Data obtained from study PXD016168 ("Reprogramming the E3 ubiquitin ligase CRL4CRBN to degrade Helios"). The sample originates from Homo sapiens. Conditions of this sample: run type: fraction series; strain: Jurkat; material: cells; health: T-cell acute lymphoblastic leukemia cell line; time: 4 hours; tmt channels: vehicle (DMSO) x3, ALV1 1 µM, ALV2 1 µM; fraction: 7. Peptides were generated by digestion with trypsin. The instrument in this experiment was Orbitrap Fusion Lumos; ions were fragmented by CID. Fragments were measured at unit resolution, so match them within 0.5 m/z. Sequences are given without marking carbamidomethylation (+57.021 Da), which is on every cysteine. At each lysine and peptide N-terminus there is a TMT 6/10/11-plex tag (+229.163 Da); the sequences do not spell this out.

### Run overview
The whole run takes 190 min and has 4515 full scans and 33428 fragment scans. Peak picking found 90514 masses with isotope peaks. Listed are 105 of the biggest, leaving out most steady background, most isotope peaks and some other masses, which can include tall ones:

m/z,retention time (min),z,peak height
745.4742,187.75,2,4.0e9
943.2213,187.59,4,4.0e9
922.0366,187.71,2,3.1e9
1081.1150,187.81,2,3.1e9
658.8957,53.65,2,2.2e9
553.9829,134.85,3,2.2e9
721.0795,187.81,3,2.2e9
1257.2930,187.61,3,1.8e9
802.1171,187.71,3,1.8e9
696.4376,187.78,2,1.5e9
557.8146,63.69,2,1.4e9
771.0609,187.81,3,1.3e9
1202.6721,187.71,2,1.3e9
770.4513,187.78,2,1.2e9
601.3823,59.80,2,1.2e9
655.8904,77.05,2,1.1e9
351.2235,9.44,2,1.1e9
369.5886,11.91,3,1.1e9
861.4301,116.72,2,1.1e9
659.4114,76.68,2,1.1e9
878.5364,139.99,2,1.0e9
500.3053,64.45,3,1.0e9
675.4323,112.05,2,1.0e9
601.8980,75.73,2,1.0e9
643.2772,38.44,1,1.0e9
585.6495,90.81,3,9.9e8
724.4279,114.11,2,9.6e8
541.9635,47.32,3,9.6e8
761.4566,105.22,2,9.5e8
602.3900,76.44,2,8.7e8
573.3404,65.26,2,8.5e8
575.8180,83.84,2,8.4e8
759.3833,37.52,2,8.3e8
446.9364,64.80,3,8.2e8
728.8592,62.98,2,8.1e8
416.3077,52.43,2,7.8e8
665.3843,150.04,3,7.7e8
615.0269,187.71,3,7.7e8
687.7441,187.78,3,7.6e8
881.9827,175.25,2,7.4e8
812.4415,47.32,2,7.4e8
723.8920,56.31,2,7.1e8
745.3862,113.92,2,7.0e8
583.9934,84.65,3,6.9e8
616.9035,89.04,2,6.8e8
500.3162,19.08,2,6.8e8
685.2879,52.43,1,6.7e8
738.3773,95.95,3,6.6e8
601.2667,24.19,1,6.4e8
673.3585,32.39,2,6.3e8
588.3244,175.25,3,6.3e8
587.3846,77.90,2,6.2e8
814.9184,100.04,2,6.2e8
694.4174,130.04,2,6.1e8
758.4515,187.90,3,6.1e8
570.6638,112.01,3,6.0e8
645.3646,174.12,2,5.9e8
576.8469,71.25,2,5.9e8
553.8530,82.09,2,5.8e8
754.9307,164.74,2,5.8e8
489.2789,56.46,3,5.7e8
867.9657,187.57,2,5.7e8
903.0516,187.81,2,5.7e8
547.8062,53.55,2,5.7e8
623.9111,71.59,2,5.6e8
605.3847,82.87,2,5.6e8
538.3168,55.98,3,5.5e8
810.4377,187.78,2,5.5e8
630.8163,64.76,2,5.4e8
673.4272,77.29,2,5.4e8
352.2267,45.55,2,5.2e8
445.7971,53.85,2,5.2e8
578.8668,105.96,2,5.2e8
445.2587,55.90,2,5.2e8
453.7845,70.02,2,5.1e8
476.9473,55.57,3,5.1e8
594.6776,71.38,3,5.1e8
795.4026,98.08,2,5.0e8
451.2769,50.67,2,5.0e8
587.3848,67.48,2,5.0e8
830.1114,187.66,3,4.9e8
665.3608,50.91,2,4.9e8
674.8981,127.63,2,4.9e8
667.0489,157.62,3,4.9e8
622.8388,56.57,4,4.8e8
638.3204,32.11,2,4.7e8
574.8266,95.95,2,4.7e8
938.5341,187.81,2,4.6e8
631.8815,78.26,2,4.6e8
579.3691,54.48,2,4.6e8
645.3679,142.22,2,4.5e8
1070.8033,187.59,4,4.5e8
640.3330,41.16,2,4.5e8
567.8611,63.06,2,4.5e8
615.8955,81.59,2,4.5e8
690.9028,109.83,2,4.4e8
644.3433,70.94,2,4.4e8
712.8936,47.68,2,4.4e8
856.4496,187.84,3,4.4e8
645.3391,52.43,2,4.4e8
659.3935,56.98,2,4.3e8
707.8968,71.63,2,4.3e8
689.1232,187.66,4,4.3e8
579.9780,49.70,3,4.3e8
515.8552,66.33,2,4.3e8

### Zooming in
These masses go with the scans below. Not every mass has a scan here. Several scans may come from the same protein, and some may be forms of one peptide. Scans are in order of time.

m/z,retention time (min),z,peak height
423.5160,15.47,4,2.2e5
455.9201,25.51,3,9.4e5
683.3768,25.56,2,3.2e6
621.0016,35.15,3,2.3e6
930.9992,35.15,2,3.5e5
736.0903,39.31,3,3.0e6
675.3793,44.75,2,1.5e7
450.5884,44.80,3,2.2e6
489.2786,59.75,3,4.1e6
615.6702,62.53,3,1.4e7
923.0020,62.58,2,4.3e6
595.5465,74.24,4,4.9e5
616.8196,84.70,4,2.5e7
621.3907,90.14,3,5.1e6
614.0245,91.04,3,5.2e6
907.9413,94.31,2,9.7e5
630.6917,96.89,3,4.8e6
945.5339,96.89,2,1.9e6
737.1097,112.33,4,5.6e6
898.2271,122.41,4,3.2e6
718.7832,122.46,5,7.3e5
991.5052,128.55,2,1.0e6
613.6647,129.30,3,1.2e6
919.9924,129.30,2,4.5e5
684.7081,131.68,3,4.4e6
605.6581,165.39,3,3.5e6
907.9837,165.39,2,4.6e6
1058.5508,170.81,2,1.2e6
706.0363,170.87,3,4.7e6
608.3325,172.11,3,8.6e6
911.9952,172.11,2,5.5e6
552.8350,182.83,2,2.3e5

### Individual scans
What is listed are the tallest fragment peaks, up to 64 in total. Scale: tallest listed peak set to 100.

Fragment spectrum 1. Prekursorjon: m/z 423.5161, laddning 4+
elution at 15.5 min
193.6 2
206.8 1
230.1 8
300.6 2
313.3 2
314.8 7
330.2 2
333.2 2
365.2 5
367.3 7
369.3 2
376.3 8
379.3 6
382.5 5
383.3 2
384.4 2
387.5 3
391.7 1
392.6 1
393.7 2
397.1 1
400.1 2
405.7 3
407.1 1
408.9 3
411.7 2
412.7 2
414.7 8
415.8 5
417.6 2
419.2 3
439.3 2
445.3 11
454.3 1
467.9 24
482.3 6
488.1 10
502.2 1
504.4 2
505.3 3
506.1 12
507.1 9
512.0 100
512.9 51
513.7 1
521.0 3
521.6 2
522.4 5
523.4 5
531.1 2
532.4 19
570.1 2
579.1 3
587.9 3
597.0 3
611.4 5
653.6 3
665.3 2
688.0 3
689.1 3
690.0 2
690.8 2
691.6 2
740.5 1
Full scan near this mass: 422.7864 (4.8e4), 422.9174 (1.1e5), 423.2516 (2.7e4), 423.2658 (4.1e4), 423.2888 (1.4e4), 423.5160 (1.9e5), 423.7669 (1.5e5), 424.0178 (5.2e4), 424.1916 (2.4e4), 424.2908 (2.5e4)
Peptide matches:
- RLEESNKK (confidence 0.99)
Protein: Golgin subfamily A member 3 (GOLGA3, Q08378)
Peak assignments:
m/z 376.3: y1+
m/z 379.3: b4++
m/z 467.9: y4++
m/z 482.3: b2-NH3+
m/z 532.4: y5++
m/z 597.0: y6++
m/z 611.4: b3-NH3+
m/z 653.6: y7++

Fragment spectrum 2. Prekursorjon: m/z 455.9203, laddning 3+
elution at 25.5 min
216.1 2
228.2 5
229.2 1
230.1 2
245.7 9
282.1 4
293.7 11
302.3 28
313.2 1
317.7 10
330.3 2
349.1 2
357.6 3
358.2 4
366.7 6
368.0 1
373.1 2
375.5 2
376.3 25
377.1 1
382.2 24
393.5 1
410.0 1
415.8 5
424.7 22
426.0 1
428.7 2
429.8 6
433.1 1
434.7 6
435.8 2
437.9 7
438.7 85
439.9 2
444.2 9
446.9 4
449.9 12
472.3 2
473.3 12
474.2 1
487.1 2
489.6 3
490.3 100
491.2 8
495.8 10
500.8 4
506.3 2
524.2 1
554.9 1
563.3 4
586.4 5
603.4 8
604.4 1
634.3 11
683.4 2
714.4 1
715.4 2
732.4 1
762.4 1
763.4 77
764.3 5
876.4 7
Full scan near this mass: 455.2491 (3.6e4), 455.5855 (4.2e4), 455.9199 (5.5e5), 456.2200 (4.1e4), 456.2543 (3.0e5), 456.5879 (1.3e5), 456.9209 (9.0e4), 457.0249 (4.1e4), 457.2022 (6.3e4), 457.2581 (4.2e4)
Peptide matches:
- M[Oxidation]EGAEINK (confidence 0.99)
Protein: Kinesin-like protein KIF2C (KIF2C, Q99661)
Peak assignments:
m/z 245.7: y2++
m/z 302.3: y3++
m/z 317.7: b4++
m/z 366.7: y4++
m/z 376.3: y1+
m/z 382.2: b5++
m/z 429.8: b6-H2O++
m/z 438.7: b6++
m/z 449.9: parent-H2O+++
m/z 473.3: y2-NH3+
m/z 474.2: y2-NH3+ M+1
m/z 490.3: y2+
m/z 491.2: y2+ M+1
m/z 563.3: b3+
m/z 586.4: y3-NH3+
m/z 603.4: y3+
m/z 604.4: y3+ M+1
m/z 634.3: b4+
m/z 763.4: b5+
m/z 764.3: b5+ M+1
m/z 876.4: b6+

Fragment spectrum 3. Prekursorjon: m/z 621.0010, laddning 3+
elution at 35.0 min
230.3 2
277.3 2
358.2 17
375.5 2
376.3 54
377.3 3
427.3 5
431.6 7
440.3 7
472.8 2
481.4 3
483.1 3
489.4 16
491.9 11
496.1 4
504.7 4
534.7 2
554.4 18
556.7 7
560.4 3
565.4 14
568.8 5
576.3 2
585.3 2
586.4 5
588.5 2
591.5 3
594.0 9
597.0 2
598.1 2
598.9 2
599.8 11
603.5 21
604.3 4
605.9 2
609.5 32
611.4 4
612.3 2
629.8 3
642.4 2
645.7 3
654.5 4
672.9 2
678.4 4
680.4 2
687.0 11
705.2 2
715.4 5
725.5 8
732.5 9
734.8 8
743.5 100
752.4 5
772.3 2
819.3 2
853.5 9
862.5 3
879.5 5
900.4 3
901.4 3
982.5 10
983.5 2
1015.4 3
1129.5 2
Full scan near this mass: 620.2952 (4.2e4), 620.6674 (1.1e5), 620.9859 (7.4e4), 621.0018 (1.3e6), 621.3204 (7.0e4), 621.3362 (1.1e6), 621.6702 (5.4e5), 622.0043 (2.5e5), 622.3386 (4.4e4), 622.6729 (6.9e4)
Peptide matches:
- QPVGNQEM[Oxidation]ENLK (confidence 0.99)
Protein: Golgin subfamily A member 3 (GOLGA3, Q08378)
Peak assignments:
m/z 358.2: b1+ or y1-H2O+
m/z 376.3: y1+
m/z 377.3: y1+ M+1
m/z 440.3: y5++
m/z 489.4: y2+
m/z 491.9: b7++
m/z 504.7: y6++
m/z 554.4: b3+
m/z 565.4: b8++
m/z 568.8: y7++
m/z 586.4: y3-NH3+
m/z 603.5: y3+
m/z 604.3: y3+ M+1
m/z 611.4: b4+
m/z 629.8: b9++
m/z 654.5: y9++
m/z 687.0: b10++
m/z 715.4: y4-NH3+
m/z 725.5: b5+
m/z 732.5: y4+
m/z 743.5: b11++
m/z 752.4: y11++
m/z 853.5: b6+
m/z 879.5: y5+
m/z 982.5: b7+
m/z 983.5: b7+ M+1

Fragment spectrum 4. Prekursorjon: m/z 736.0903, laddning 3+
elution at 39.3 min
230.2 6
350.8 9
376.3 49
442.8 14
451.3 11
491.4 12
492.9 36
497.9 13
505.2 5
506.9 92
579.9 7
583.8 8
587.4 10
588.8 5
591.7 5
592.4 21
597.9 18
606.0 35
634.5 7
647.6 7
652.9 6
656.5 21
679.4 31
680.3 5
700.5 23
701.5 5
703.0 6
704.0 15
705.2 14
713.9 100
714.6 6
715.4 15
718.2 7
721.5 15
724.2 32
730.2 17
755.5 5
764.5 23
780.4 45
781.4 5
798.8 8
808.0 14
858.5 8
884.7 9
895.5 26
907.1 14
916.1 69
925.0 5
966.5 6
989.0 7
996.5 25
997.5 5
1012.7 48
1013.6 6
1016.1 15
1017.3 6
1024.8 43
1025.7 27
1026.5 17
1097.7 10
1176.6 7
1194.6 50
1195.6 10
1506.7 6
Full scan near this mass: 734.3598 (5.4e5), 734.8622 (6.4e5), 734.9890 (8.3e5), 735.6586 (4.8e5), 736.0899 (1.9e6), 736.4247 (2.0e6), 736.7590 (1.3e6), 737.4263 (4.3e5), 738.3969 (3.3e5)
Peptide matches:
- KLPSQPTTDTSTDK (confidence 0.99)
Protein: Biorientation of chromosomes in cell division protein 1-like 1 (BOD1L1, Q8NFC6)
Peak assignments:
m/z 350.8: b2++
m/z 376.3: y1+
m/z 442.8: b4++
m/z 491.4: y2+
m/z 506.9: b5++
m/z 587.4: b1+
m/z 592.4: y3+
m/z 597.9: y9++
m/z 606.0: b7++
m/z 647.6: b8-H2O++
m/z 652.9: y10-H2O++
m/z 656.5: b8++
m/z 679.4: y4+
m/z 680.3: y4+ M+1
m/z 700.5: b2+
m/z 701.5: b2+ M+1
m/z 713.9: b9++
m/z 730.2: parent-H2O+++
m/z 755.5: b10-H2O++
m/z 764.5: b10++
m/z 780.4: y5+
m/z 781.4: y5+ M+1
m/z 808.0: b11++
m/z 858.5: b12++
m/z 884.7: b4+
m/z 895.5: y6+
m/z 907.1: b13-H2O++
m/z 916.1: b13++
m/z 996.5: y7+
m/z 997.5: y7+ M+1
m/z 1012.7: b5+
m/z 1013.6: b5+ M+1
m/z 1097.7: y8+
m/z 1176.6: y9-H2O+
m/z 1194.6: y9+
m/z 1195.6: y9+ M+1
m/z 1506.7: y12+

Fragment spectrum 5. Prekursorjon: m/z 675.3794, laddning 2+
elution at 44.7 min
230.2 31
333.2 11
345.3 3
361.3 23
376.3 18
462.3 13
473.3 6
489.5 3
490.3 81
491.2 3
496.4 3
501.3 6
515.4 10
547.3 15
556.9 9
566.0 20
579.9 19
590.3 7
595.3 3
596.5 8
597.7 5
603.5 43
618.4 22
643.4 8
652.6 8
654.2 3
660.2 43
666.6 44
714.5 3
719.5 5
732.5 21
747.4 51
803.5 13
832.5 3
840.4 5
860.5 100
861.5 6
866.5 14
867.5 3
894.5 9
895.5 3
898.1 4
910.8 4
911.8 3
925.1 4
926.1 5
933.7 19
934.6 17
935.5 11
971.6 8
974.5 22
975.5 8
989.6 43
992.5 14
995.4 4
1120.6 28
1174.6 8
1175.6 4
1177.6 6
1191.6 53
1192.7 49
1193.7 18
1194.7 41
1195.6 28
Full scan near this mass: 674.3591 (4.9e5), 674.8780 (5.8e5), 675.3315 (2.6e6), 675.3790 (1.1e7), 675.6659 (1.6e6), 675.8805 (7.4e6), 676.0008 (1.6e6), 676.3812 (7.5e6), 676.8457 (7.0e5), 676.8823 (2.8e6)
Compared with scan 2, the neutral mass is about 15.99 Da lighter. Recurring here: scan 2's y1+ and y3+. Moved by the same mass: scan 2's b3+ to 547.3, b4+ to 618.4, b5+ to 747.4.
Peptide matches:
- MEGAEINK (confidence 0.99)
Protein: Kinesin-like protein KIF2C (KIF2C, Q99661)
Peak assignments:
m/z 333.2: a1+
m/z 361.3: b1+
m/z 376.3: y1+
m/z 462.3: a2+
m/z 473.3: y2-NH3+
m/z 490.3: y2+ or b2+
m/z 547.3: b3+
m/z 590.3: a4+
m/z 603.5: y3+
m/z 618.4: b4+
m/z 666.6: parent-H2O++
m/z 714.5: y4-H2O+
m/z 719.5: a5+
m/z 732.5: y4+
m/z 747.4: b5+
m/z 803.5: y5+
m/z 832.5: a6+
m/z 860.5: y6+
m/z 861.5: y6+ M+1
m/z 971.6: y7-H2O+
m/z 974.5: b7+
m/z 975.5: b7+ M+1
m/z 989.6: y7+

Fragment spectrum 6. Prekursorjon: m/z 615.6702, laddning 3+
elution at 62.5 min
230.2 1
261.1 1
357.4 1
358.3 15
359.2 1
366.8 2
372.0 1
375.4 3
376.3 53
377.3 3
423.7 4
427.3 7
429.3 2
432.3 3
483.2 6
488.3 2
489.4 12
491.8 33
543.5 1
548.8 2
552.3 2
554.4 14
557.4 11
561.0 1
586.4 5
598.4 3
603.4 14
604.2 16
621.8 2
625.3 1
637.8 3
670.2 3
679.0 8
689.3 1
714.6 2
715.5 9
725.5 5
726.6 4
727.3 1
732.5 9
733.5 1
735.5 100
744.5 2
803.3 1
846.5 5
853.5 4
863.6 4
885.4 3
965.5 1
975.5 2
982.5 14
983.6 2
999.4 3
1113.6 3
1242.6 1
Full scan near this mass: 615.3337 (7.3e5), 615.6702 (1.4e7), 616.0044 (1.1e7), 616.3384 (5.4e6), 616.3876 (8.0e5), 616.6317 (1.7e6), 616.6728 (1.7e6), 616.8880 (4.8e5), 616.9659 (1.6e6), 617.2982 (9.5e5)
Compared with scan 3, the neutral mass is about 15.99 Da lighter. The peaks in common include scan 3's b5+, b6+, b7+, b7++, y1+, y2+, y3+ and y4+. Shifted by that mass, divided by the ion's charge: that scan's b8++ to 557.4, b10++ to 679.0, b11++ to 735.5, y5+ to 863.6, y5++ to 432.3.
Peptide matches:
- QPVGNQEMENLK (confidence 0.99)
Protein: Golgin subfamily A member 3 (GOLGA3, Q08378)
Peak assignments:
m/z 358.3: b1+
m/z 359.2: b1+ M+1
m/z 376.3: y1+
m/z 377.3: y1+ M+1
m/z 432.3: y5++
m/z 489.4: y2+
m/z 491.8: b7++
m/z 554.4: b3+
m/z 557.4: b8++
m/z 586.4: y3-NH3+
m/z 603.4: y3+
m/z 679.0: b10++
m/z 715.5: y4-NH3+
m/z 725.5: b5+
m/z 732.5: y4+
m/z 733.5: y4+ M+1
m/z 735.5: b11++
m/z 846.5: y5-NH3+
m/z 853.5: b6+
m/z 863.6: y5+
m/z 982.5: b7+
m/z 983.6: b7+ M+1
m/z 1113.6: b8+
m/z 1242.6: b9+

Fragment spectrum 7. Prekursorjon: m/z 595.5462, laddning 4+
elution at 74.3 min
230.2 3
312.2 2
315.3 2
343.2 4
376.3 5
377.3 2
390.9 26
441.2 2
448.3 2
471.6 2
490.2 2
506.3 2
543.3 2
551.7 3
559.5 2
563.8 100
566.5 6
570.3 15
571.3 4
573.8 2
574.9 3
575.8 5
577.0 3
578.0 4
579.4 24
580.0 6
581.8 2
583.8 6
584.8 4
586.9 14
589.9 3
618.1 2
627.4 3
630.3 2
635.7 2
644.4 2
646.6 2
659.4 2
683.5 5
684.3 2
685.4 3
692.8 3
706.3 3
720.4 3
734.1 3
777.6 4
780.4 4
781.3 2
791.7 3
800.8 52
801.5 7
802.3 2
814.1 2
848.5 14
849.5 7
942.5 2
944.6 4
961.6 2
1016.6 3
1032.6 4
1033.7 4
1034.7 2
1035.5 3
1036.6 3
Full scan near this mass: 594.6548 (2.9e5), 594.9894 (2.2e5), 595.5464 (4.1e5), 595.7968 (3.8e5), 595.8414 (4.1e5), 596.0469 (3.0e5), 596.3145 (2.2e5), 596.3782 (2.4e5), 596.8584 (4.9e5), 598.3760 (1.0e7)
Peptide matches:
- ATLECHPLTMTDPIEEHR (confidence 0.98)
Protein: Kinesin-like protein KIF2C (KIF2C, Q99661)
Peak assignments:
m/z 312.2: y2+
m/z 390.9: y6++
m/z 441.2: y3+
m/z 563.8: y9++
m/z 570.3: y4+
m/z 571.3: y4+ M+1
m/z 579.4: y14+++
m/z 644.4: b4+
m/z 780.4: y6+
m/z 781.3: y6+ M+1
m/z 800.8: b12++

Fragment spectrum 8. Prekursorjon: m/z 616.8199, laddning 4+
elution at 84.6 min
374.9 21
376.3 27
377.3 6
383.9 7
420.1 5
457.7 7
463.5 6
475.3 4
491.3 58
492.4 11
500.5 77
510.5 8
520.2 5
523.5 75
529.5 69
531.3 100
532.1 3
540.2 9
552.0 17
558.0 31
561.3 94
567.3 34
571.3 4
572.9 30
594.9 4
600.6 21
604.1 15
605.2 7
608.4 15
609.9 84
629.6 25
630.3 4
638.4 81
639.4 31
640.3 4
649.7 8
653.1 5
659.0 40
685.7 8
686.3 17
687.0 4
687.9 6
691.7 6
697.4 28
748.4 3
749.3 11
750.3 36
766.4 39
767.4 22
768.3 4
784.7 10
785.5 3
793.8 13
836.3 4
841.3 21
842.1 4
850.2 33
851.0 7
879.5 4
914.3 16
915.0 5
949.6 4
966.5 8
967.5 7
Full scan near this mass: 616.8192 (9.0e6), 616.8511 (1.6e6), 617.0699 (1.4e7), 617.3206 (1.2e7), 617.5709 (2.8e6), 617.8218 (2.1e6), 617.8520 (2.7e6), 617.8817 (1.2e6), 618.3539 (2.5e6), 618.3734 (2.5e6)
Peptide matches:
- ERDEMETHLQSLQFDK (confidence 0.99)
Protein: Golgin subfamily A member 3 (GOLGA3, Q08378)
Peak assignments:
m/z 376.3: y1+
m/z 377.3: y1+ M+1
m/z 491.3: y2+
m/z 492.4: y2+ M+1
m/z 500.5: b10+++
m/z 510.5: b6++
m/z 529.5: b11+++
m/z 567.3: b12+++
m/z 609.9: b13+++
m/z 629.6: b8++
m/z 630.3: b3+
m/z 638.4: y3+
m/z 639.4: y3+ M+1
m/z 659.0: b14+++
m/z 685.7: b9++
m/z 748.4: y4-H2O+
m/z 750.3: b10++
m/z 766.4: y4+
m/z 767.4: y4+ M+1
m/z 793.8: b11++
m/z 850.2: b12++
m/z 879.5: y5+
m/z 914.3: b13++
m/z 966.5: y6+
m/z 967.5: y6+ M+1

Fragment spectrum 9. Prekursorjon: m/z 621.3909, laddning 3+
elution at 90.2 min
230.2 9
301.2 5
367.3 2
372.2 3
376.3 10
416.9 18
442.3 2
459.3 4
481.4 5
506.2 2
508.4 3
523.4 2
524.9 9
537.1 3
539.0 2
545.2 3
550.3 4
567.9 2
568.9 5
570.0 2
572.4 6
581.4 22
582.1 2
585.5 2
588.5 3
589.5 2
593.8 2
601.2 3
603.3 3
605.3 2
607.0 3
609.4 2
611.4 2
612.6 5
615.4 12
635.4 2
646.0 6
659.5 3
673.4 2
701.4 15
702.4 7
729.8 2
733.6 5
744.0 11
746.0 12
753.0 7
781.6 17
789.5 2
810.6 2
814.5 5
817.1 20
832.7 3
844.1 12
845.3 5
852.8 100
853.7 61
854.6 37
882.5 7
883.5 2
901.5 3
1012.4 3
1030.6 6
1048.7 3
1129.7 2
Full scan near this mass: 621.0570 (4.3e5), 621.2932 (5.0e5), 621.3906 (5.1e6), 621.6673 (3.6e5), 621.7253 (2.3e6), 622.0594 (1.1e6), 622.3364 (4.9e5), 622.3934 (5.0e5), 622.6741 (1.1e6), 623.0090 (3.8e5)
Peptide matches:
- AASLELSEVKK (confidence 0.99)
Protein: Golgin subfamily A member 3 (GOLGA3, Q08378)
Peak assignments:
m/z 230.2: b3++
m/z 301.2: b1+
m/z 367.3: y2++
m/z 372.2: b2+
m/z 376.3: y1+
m/z 416.9: y3++
m/z 459.3: b3+
m/z 481.4: y4++
m/z 524.9: y5++
m/z 581.4: y6++
m/z 615.4: parent-H2O+++
m/z 646.0: y7++
m/z 701.4: b5+
m/z 733.6: y2+
m/z 744.0: b10++
m/z 746.0: y9++
m/z 781.6: y10++
m/z 814.5: b6+
m/z 832.7: y3+
m/z 901.5: b7+
m/z 1030.6: b8+
m/z 1048.7: y5+
m/z 1129.7: b9+

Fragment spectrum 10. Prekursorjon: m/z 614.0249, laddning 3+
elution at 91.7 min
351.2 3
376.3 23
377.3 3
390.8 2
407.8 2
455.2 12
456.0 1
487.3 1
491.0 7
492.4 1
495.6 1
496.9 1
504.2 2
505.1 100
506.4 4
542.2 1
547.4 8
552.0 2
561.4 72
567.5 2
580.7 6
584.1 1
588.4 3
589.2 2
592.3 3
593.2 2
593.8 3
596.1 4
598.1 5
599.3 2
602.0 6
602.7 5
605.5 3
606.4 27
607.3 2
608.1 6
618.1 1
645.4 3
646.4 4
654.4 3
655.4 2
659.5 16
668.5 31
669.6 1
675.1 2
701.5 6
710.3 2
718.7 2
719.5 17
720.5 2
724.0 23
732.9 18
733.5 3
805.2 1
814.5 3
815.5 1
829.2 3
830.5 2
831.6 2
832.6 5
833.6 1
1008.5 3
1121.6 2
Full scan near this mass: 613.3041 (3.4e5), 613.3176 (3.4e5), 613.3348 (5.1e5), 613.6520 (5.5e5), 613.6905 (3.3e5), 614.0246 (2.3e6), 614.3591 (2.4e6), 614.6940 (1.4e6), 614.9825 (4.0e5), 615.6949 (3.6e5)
Peptide matches:
- QHADVEVILTEK (confidence 0.99)
Protein: Histone-lysine N-methyltransferase SETD2 (SETD2, Q9BYW2)
Peak assignments:
m/z 376.3: y1+
m/z 377.3: y1+ M+1
m/z 390.8: b5++
m/z 455.2: b6++
m/z 505.1: b7++
m/z 561.4: b8++
m/z 588.4: y3-H2O+
m/z 606.4: y3+
m/z 607.3: y3+ M+1
m/z 659.5: b10-H2O++
m/z 668.5: b10++
m/z 701.5: y4-H2O+
m/z 719.5: y4+
m/z 720.5: y4+ M+1
m/z 724.0: b11-H2O++
m/z 732.9: b11++ or y11-H2O++
m/z 814.5: y5-H2O+
m/z 815.5: y5-H2O+ M+1
m/z 832.6: y5+
m/z 833.6: y5+ M+1
m/z 1008.5: b7+

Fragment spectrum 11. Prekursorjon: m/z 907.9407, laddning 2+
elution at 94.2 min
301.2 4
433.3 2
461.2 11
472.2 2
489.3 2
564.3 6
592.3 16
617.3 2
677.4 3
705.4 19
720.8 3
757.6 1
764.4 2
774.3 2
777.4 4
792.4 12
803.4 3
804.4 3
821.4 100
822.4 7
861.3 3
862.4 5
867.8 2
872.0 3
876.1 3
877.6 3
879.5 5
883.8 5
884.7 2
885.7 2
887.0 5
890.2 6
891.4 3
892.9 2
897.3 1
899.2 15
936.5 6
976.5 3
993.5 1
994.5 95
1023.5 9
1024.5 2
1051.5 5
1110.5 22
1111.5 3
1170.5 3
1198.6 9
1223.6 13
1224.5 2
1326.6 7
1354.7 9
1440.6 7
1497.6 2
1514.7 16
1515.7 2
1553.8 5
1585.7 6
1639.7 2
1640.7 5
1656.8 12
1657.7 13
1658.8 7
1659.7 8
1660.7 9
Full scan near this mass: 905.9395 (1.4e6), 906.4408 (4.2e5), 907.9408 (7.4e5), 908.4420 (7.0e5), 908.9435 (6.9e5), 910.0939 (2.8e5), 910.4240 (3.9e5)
Peptide matches:
- ACMLSSN[Deamidated]GFQNISR (confidence 0.99)
Protein: Histone-lysine N-methyltransferase SETD2 (SETD2, Q9BYW2)
Peak assignments:
m/z 301.2: b1+
m/z 433.3: a2+
m/z 461.2: b2+
m/z 472.2: y4-NH3+
m/z 489.3: y4+
m/z 564.3: a3+
m/z 592.3: b3+
m/z 617.3: y5+
m/z 677.4: a4+
m/z 705.4: b4+
m/z 792.4: b5+
m/z 803.4: y7-H2O+
m/z 821.4: y7+
m/z 822.4: y7+ M+1
m/z 861.3: b6-H2O+
m/z 862.4: b6-NH3+
m/z 879.5: b6+
m/z 899.2: parent-H2O++
m/z 936.5: y8+
m/z 976.5: b7-H2O+
m/z 994.5: b7+
m/z 1023.5: y9+
m/z 1024.5: y9+ M+1
m/z 1051.5: b8+
m/z 1110.5: y10+
m/z 1111.5: y10+ M+1
m/z 1170.5: a9+
m/z 1198.6: b9+
m/z 1223.6: y11+
m/z 1224.5: y11+ M+1
m/z 1326.6: b10+
m/z 1354.7: y12+
m/z 1440.6: b11+
m/z 1497.6: y13-NH3+
m/z 1514.7: y13+
m/z 1515.7: y13+ M+1
m/z 1553.8: b12+
m/z 1640.7: b13+

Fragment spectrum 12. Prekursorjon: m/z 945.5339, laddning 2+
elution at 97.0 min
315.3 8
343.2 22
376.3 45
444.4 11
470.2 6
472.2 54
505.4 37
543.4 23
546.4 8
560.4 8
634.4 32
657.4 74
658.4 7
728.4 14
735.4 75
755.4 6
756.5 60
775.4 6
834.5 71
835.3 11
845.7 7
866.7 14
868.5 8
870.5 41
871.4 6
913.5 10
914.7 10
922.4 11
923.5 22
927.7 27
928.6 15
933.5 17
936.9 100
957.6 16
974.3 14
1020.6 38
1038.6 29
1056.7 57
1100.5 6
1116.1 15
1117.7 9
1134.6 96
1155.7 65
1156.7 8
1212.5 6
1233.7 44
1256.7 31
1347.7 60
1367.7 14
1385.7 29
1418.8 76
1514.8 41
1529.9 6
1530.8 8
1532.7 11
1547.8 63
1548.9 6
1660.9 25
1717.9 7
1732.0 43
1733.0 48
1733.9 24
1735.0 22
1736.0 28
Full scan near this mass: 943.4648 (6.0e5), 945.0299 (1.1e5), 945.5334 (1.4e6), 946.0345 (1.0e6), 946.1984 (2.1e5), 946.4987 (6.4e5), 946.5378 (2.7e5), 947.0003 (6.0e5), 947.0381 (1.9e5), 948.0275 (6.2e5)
Peptide matches:
- IEANVNSVVTEEK (confidence 0.99)
Protein: Biorientation of chromosomes in cell division protein 1-like 1 (BOD1L1, Q8NFC6)
Peak assignments:
m/z 315.3: a1+
m/z 343.2: b1+
m/z 376.3: y1+
m/z 444.4: a2+
m/z 472.2: b2+
m/z 505.4: y2+
m/z 543.4: b3+
m/z 634.4: y3+
m/z 657.4: b4+
m/z 658.4: b4+ M+1
m/z 728.4: a5+
m/z 735.4: y4+
m/z 756.5: b5+
m/z 834.5: y5+
m/z 835.3: y5+ M+1
m/z 870.5: b6+
m/z 871.4: b6+ M+1
m/z 933.5: y6+
m/z 936.9: parent-H2O++
m/z 957.6: b7+
m/z 1020.6: y7+
m/z 1038.6: b8-H2O+
m/z 1056.7: b8+
m/z 1117.7: y8-NH3+
m/z 1134.6: y8+
m/z 1155.7: b9+
m/z 1156.7: b9+ M+1
m/z 1233.7: y9+
m/z 1256.7: b10+
m/z 1347.7: y10+
m/z 1367.7: b11-H2O+
m/z 1385.7: b11+
m/z 1418.8: y11+
m/z 1514.8: b12+
m/z 1529.9: y12-H2O+
m/z 1530.8: y12-NH3+
m/z 1547.8: y12+
m/z 1548.9: y12+ M+1

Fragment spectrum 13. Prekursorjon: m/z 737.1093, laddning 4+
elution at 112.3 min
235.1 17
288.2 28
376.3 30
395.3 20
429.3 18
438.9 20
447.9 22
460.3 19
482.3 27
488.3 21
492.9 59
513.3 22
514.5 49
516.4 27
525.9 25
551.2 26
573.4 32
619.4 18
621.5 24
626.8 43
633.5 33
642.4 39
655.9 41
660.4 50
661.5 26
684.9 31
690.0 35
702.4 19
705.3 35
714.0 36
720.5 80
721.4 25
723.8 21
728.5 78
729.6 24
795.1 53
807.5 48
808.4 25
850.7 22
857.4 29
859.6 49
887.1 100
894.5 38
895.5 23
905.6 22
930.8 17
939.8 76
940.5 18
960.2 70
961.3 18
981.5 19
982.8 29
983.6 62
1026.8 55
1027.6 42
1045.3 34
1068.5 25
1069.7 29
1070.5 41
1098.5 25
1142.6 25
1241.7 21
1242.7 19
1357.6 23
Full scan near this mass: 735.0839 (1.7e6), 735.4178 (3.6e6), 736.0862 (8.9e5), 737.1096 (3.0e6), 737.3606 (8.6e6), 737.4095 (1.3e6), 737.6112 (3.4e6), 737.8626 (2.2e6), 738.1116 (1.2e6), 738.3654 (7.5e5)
Peptide matches:
- TELSFSSSCEIPHVDGLHSSEELR (confidence 0.99)
Protein: Histone-lysine N-methyltransferase SETD2 (SETD2, Q9BYW2)
Peak assignments:
m/z 288.2: y2+
m/z 429.3: y7++
m/z 447.9: b6++
m/z 460.3: b2+
m/z 492.9: y13+++
m/z 514.5: y9++
m/z 573.4: b3+
m/z 621.5: y11++
m/z 626.8: y16+++
m/z 633.5: y5+
m/z 642.4: b4-H2O+
m/z 655.9: y17+++
m/z 660.4: b4+
m/z 661.5: b4+ M+1
m/z 684.9: y18+++
m/z 690.0: y12++
m/z 702.4: y6-H2O+
m/z 714.0: y19+++
m/z 720.5: y6+
m/z 721.4: y6+ M+1
m/z 795.1: y14++
m/z 807.5: b5+
m/z 808.4: b5+ M+1
m/z 850.7: y15-H2O++
m/z 857.4: y7+
m/z 859.6: y15++
m/z 887.1: b22+++
m/z 894.5: b6+
m/z 895.5: b6+ M+1
m/z 939.8: y16++
m/z 960.2: b15++
m/z 981.5: b7+
m/z 1026.8: y18++
m/z 1027.6: y9+
m/z 1045.3: b17++
m/z 1068.5: b8+
m/z 1142.6: y10+
m/z 1241.7: y11+
m/z 1242.7: y11+ M+1
m/z 1357.6: b10+

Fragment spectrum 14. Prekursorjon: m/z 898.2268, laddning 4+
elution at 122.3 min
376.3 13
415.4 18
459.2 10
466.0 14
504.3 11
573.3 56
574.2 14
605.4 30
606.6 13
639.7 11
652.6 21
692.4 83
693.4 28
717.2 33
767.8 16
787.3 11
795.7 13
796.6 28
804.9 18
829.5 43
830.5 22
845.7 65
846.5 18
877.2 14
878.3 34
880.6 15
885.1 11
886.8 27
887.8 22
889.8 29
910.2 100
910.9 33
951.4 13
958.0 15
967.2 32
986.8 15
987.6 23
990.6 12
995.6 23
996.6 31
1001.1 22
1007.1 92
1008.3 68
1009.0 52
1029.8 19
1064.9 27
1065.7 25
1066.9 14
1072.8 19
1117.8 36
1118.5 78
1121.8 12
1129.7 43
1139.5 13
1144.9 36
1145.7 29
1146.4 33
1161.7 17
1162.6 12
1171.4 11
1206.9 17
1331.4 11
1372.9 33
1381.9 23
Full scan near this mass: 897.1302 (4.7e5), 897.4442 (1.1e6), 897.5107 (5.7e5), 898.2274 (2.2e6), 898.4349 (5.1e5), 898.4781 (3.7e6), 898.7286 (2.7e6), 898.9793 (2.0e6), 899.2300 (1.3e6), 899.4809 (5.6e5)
Peptide matches:
- VEDKPFEETGVEPVLETASSSAHSTQK (confidence 0.99)
Protein: Biorientation of chromosomes in cell division protein 1-like 1 (BOD1L1, Q8NFC6)
Peak assignments:
m/z 376.3: y1+
m/z 415.4: y5++
m/z 466.0: b4++
m/z 504.3: y2+
m/z 573.3: b3+
m/z 574.2: b3+ M+1
m/z 605.4: y3+
m/z 606.6: y3+ M+1
m/z 652.6: b7++
m/z 692.4: y4+
m/z 693.4: y4+ M+1
m/z 717.2: b8++
m/z 829.5: y5+
m/z 830.5: y5+ M+1
m/z 845.7: b11++
m/z 886.8: y15++
m/z 910.2: b12++
m/z 951.4: y16++
m/z 967.2: b23+++
m/z 987.6: y7+
m/z 1008.3: b14++
m/z 1064.9: b15++
m/z 1161.7: y9+
m/z 1162.6: y9+ M+1

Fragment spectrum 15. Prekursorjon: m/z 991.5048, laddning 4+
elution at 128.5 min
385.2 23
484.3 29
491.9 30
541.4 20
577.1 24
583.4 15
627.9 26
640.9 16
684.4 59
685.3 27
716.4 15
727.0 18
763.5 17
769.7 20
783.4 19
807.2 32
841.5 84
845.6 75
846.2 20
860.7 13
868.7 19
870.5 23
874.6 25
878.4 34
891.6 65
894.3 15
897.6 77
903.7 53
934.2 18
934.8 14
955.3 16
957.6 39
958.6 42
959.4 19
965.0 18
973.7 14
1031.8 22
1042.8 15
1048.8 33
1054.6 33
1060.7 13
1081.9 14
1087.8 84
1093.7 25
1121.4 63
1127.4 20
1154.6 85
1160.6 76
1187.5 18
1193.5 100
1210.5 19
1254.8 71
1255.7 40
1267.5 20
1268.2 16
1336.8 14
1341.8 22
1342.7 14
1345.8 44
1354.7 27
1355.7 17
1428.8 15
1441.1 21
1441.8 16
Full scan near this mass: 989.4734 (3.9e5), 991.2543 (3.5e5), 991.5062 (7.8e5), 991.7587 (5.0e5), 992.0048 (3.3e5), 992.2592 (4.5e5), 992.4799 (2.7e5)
Peptide matches:
- NTAAEEHVAQGDATLEHSTNLDSSPSLSSVTVVPLR via the M+1 peak (confidence 0.98)
Protein: Biorientation of chromosomes in cell division protein 1-like 1 (BOD1L1, Q8NFC6)
Peak assignments:
m/z 385.2: y3+
m/z 484.3: y4+
m/z 491.9: b7++
m/z 541.4: b8++
m/z 577.1: b9++
m/z 583.4: y5+
m/z 627.9: y12++
m/z 640.9: b10++
m/z 684.4: y6+
m/z 685.3: y6+ M+1
m/z 716.4: b5+
m/z 727.0: b12++
m/z 769.7: b20+++
m/z 783.4: y7+
m/z 807.2: b21+++
m/z 845.6: b6+ or b22+++
m/z 870.5: y8+
m/z 874.6: b23+++
m/z 903.7: b24+++
m/z 934.2: b16++
m/z 957.6: y9+
m/z 965.0: b26+++
m/z 1031.8: b28+++
m/z 1048.8: y20++
m/z 1060.7: b29+++
m/z 1093.7: b30+++
m/z 1127.4: b31+++
m/z 1193.5: b33+++
m/z 1254.8: y12+
m/z 1267.5: b22++
m/z 1341.8: y13+
m/z 1342.7: y13+ M+1
m/z 1345.8: b24-H2O++
m/z 1354.7: b24++
m/z 1428.8: y14+
m/z 1441.1: y28++

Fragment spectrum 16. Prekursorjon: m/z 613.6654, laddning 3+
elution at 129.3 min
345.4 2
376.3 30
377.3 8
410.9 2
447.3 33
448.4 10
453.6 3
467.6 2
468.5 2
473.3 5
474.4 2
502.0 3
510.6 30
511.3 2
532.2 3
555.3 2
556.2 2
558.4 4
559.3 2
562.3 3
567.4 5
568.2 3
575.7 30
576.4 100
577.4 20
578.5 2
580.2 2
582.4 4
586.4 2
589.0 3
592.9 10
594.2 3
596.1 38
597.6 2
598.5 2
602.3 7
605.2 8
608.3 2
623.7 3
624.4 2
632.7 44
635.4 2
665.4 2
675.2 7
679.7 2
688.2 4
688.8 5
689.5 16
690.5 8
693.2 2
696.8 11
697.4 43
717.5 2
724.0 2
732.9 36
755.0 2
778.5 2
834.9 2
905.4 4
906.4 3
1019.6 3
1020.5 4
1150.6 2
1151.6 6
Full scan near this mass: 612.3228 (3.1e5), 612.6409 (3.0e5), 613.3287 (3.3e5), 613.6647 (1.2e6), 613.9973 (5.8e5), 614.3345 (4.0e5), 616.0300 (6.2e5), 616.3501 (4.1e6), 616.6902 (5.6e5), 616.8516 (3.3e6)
Peptide matches:
- AM[Oxidation]TDLQNMLEAK (confidence 0.99)
Protein: Golgin subfamily A member 3 (GOLGA3, Q08378)
Peak assignments:
m/z 345.4: y4++
m/z 376.3: y1+
m/z 377.3: y1+ M+1
m/z 447.3: y2+
m/z 448.4: y2+ M+1
m/z 510.6: b7++
m/z 558.4: y3-H2O+
m/z 559.3: y3-H2O+ M+1
m/z 575.7: b8++
m/z 576.4: y3+
m/z 577.4: y3+ M+1
m/z 632.7: b9++
m/z 689.5: y4+
m/z 690.5: y4+ M+1
m/z 696.8: b10++ or y10++
m/z 905.4: b6+
m/z 1019.6: b7+
m/z 1150.6: b8+

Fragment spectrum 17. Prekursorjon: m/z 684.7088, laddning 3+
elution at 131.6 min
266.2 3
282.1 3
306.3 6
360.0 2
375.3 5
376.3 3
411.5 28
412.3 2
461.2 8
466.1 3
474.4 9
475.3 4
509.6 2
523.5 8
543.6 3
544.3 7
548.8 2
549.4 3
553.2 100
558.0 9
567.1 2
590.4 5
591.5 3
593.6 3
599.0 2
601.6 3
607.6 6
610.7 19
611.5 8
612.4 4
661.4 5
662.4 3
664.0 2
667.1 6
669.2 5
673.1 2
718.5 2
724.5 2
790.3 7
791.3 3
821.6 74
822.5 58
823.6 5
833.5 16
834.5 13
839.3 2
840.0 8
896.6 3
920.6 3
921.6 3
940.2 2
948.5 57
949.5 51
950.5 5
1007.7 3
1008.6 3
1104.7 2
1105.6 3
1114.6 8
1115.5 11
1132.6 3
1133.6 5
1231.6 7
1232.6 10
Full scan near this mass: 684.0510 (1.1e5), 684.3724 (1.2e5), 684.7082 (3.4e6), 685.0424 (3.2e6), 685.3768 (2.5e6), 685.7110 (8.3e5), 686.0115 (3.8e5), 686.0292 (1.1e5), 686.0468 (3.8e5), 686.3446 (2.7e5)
Peptide matches:
- VFNAGDDPSVPLHVLSR (confidence 0.99)
Protein: Protein phosphatase 1 regulatory subunit 3D (PPP1R3D, O95685)
Peak assignments:
m/z 306.3: y5++
m/z 375.3: y3+
m/z 411.5: y7++
m/z 474.4: y4+
m/z 523.5: b8++
m/z 553.2: y10++
m/z 558.0: b9-H2O++
m/z 590.4: b3+
m/z 591.5: b3+ M+1
m/z 610.7: y11++
m/z 611.5: y5+
m/z 612.4: y5+ M+1
m/z 661.4: b4+
m/z 718.5: b5+
m/z 724.5: y6+
m/z 821.6: y7+
m/z 833.5: b6+
m/z 948.5: b7+
m/z 1007.7: y9+
m/z 1104.7: y10+
m/z 1114.6: b9-H2O+
m/z 1115.5: b9-NH3+
m/z 1132.6: b9+
m/z 1231.6: b10+

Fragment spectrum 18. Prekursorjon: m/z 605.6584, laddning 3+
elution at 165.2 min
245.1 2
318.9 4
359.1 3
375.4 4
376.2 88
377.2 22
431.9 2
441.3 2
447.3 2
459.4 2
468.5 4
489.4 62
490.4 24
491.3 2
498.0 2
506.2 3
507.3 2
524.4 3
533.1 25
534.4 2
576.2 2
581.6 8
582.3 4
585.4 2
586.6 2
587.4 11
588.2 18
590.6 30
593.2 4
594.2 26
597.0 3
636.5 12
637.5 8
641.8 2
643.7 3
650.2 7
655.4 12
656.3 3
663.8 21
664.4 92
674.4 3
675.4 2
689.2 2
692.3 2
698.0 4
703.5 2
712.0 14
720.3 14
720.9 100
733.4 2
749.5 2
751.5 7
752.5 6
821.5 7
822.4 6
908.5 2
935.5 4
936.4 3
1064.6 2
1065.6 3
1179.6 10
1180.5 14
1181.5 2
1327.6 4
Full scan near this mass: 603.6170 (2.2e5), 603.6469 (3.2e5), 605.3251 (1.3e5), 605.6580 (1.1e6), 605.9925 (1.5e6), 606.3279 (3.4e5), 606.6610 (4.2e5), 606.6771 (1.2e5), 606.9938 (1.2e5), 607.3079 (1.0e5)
Peptide matches:
- DLESFNEDFLK (confidence 0.99)
Protein: N-alpha-acetyltransferase 16, NatA auxiliary subunit (NAA16, Q6N069)
Peak assignments:
m/z 318.9: y3++
m/z 376.2: y1+
m/z 377.2: y1+ M+1
m/z 489.4: y2+
m/z 490.4: y2+ M+1
m/z 498.0: y6++
m/z 533.1: b7++
m/z 581.6: b8-H2O++
m/z 587.4: b3+
m/z 590.6: b8++
m/z 636.5: y3+
m/z 663.8: b9++
m/z 674.4: b4+
m/z 720.3: b10++
m/z 751.5: y4+
m/z 821.5: b5+
m/z 935.5: b6+
m/z 1064.6: b7+
m/z 1179.6: b8+

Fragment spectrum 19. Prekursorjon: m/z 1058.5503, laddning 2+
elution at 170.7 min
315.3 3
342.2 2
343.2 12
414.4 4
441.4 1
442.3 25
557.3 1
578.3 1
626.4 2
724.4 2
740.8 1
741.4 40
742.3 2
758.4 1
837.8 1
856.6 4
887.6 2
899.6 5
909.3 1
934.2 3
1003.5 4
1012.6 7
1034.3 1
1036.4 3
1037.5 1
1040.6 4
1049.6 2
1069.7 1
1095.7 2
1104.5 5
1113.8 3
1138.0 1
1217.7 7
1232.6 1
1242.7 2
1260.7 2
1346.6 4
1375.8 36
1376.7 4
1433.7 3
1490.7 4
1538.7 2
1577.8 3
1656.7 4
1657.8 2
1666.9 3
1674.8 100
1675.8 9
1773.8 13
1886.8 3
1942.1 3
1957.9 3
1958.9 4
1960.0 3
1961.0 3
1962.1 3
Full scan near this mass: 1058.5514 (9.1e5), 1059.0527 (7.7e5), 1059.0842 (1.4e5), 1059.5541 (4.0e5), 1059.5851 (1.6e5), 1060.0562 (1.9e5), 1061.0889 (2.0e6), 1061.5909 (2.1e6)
Peptide matches:
- LVPSGSELTFDYQFQR (confidence 0.99)
Protein: Histone-lysine N-methyltransferase SETD2 (SETD2, Q9BYW2)
Peak assignments:
m/z 315.3: a1+
m/z 343.2: b1+
m/z 414.4: a2+
m/z 442.3: b2+
m/z 578.3: y4+
m/z 626.4: b4+
m/z 724.4: y5-NH3+
m/z 741.4: y5+
m/z 742.3: y5+ M+1
m/z 856.6: y6+
m/z 887.6: y15++
m/z 899.6: b7+
m/z 1003.5: y7+
m/z 1012.6: b8+
m/z 1049.6: parent-H2O++
m/z 1095.7: b9-H2O+
m/z 1104.5: y8+
m/z 1113.8: b9+
m/z 1217.7: y9+
m/z 1242.7: b10-H2O+
m/z 1260.7: b10+
m/z 1346.6: y10+
m/z 1375.8: b11+
m/z 1376.7: b11+ M+1
m/z 1433.7: y11+
m/z 1490.7: y12+
m/z 1538.7: b12+
m/z 1577.8: y13+
m/z 1656.7: y14-H2O+
m/z 1666.9: b13+
m/z 1674.8: y14+
m/z 1675.8: y14+ M+1
m/z 1773.8: y15+
m/z 1942.1: b15+

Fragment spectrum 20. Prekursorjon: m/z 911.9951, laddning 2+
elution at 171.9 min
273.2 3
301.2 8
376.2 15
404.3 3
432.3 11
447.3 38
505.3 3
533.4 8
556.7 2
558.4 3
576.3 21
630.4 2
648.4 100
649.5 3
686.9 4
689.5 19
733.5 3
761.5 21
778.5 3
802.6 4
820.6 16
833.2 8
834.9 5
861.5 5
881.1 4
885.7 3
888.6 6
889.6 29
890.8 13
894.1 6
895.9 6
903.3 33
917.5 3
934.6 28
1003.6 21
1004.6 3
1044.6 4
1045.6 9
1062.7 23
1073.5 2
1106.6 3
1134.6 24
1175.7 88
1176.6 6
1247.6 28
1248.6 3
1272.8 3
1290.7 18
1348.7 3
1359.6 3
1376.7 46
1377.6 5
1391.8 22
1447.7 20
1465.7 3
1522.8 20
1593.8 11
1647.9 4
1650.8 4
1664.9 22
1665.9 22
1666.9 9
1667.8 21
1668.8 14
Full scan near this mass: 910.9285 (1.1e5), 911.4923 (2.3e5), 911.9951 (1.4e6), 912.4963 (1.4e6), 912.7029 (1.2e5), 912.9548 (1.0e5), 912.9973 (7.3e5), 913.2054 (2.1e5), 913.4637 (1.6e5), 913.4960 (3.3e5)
Compared with scan 16, the neutral mass is about 16.00 Da lighter. Recurring here: scan 16's y1+, y2+, y3+ and y4+. Shifted by that mass: scan 16's b6+ to 889.6, b7+ to 1003.6, b8+ to 1134.6.
Peptide matches:
- AMTDLQNMLEAK (confidence 0.99)
Protein: Golgin subfamily A member 3 (GOLGA3, Q08378)
Peak assignments:
m/z 273.2: a1+
m/z 301.2: b1+
m/z 376.2: y1+
m/z 404.3: a2+
m/z 432.3: b2+
m/z 447.3: y2+
m/z 505.3: a3+
m/z 533.4: b3+
m/z 558.4: y3-H2O+
m/z 576.3: y3+
m/z 630.4: b4-H2O+
m/z 648.4: b4+
m/z 649.5: b4+ M+1
m/z 689.5: y4+
m/z 733.5: a5+
m/z 761.5: b5+
m/z 802.6: y5-H2O+
m/z 820.6: y5+
m/z 861.5: a6+
m/z 889.6: b6+
m/z 903.3: parent-H2O++
m/z 917.5: y6-NH3+
m/z 934.6: y6+
m/z 1003.6: b7+
m/z 1004.6: b7+ M+1
m/z 1044.6: y7-H2O+
m/z 1045.6: y7-NH3+
m/z 1062.7: y7+
m/z 1106.6: a8+
m/z 1134.6: b8+
m/z 1175.7: y8+
m/z 1176.6: y8+ M+1
m/z 1247.6: b9+
m/z 1248.6: b9+ M+1
m/z 1272.8: y9-H2O+
m/z 1290.7: y9+
m/z 1348.7: a10+
m/z 1359.6: b10-NH3+
m/z 1376.7: b10+
m/z 1377.6: b10+ M+1
m/z 1391.8: y10+
m/z 1447.7: b11+
m/z 1522.8: y11+

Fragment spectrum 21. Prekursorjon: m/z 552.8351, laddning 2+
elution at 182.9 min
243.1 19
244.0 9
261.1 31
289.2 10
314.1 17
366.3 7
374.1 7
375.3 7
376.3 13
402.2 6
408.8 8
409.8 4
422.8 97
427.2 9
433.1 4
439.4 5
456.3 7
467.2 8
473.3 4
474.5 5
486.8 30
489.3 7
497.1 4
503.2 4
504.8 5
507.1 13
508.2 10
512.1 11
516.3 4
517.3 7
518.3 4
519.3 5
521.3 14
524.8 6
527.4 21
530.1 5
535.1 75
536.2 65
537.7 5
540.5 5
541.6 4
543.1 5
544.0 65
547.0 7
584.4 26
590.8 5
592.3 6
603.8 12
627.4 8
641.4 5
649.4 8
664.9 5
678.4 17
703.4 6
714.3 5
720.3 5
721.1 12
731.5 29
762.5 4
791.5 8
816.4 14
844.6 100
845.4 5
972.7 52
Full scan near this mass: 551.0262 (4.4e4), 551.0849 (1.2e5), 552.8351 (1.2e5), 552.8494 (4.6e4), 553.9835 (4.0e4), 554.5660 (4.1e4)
Peptide matches:
- LLQFIQN (confidence 0.50)
- LIQFLQN (confidence 0.50)
These differ only by I and L, which have the same mass.
Protein: Elongator complex protein 4 (ELP4, Q96EB1) (or a close relative)
Peak assignments under the best match:
m/z 243.1: y2-H2O+
m/z 261.1: y2+
m/z 374.1: y3+
m/z 456.3: b2+
m/z 503.2: y4-H2O+
m/z 521.3: y4+
m/z 544.0: parent-H2O++
m/z 584.4: b3+
m/z 649.4: y5+
m/z 731.5: b4+
m/z 762.5: y6+
m/z 844.6: b5+
m/z 845.4: b5+ M+1
m/z 972.7: b6+

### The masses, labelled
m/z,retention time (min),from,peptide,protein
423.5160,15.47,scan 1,RLEESNKK,GOLGA3
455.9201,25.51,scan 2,M[Oxidation]EGAEINK,KIF2C
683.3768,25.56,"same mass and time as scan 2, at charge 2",M[Oxidation]EGAEINK,KIF2C
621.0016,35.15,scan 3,QPVGNQEM[Oxidation]ENLK,GOLGA3
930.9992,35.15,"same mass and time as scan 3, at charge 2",QPVGNQEM[Oxidation]ENLK,GOLGA3
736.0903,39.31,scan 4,KLPSQPTTDTSTDK,BOD1L1
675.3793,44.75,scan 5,MEGAEINK,KIF2C
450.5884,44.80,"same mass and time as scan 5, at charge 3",MEGAEINK,KIF2C
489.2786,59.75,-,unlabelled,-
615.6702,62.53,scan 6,QPVGNQEMENLK,GOLGA3
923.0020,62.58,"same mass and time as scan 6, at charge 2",QPVGNQEMENLK,GOLGA3
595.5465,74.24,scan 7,ATLECHPLTMTDPIEEHR,KIF2C
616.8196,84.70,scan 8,ERDEMETHLQSLQFDK,GOLGA3
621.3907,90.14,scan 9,AASLELSEVKK,GOLGA3
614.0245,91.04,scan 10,QHADVEVILTEK,SETD2
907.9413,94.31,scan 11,ACMLSSN[Deamidated]GFQNISR,SETD2
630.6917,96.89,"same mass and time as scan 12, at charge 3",IEANVNSVVTEEK,BOD1L1
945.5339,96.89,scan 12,IEANVNSVVTEEK,BOD1L1
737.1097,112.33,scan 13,TELSFSSSCEIPHVDGLHSSEELR,SETD2
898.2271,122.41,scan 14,VEDKPFEETGVEPVLETASSSAHSTQK,BOD1L1
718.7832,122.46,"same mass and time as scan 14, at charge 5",VEDKPFEETGVEPVLETASSSAHSTQK,BOD1L1
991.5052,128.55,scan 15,NTAAEEHVAQGDATLEHSTNLDSSPSLSSVTVVPLR via the M+1 peak,BOD1L1
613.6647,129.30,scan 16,AM[Oxidation]TDLQNMLEAK,GOLGA3
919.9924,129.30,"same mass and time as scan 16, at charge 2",AM[Oxidation]TDLQNMLEAK,GOLGA3
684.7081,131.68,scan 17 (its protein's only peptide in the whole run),VFNAGDDPSVPLHVLSR,PPP1R3D (rests on one peptide)
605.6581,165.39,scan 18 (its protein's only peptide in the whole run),DLESFNEDFLK,NAA16 (rests on one peptide)
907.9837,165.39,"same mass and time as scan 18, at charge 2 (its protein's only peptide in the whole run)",DLESFNEDFLK,NAA16 (rests on one peptide)
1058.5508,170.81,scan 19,LVPSGSELTFDYQFQR,SETD2
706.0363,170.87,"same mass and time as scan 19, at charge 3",LVPSGSELTFDYQFQR,SETD2
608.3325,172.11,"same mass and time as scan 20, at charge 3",AMTDLQNMLEAK,GOLGA3
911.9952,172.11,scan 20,AMTDLQNMLEAK,GOLGA3
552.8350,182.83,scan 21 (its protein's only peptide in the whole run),LLQFIQN (I or L uncertain),ELP4 (or a close relative) (rests on one peptide)

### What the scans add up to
- Scans 1, 3, 6, 8, 9, 16 and 20: 5 peptides of Golgin subfamily A member 3 (GOLGA3, Q08378). These scans cover residues 483-494, 928-943, 1102-1109, 1211-1221 and 1279-1290 of its 1498 residues.
- Scans 2, 5 and 7: 2 peptides of Kinesin-like protein KIF2C (KIF2C, Q99661). These scans cover residues 241-258 and 511-518 of its 725 residues.
- Scans 4, 12, 14 and 15: 4 peptides of Biorientation of chromosomes in cell division protein 1-like 1 (BOD1L1, Q8NFC6). These scans cover residues 236-249, 960-986, 1258-1293 and 1638-1650 of its 3051 residues.
- Scans 10, 11, 13 and 19: 4 peptides of Histone-lysine N-methyltransferase SETD2 (SETD2, Q9BYW2). These scans cover residues 713-726, 1233-1256, 1548-1559 and 1655-1670 of its 2564 residues.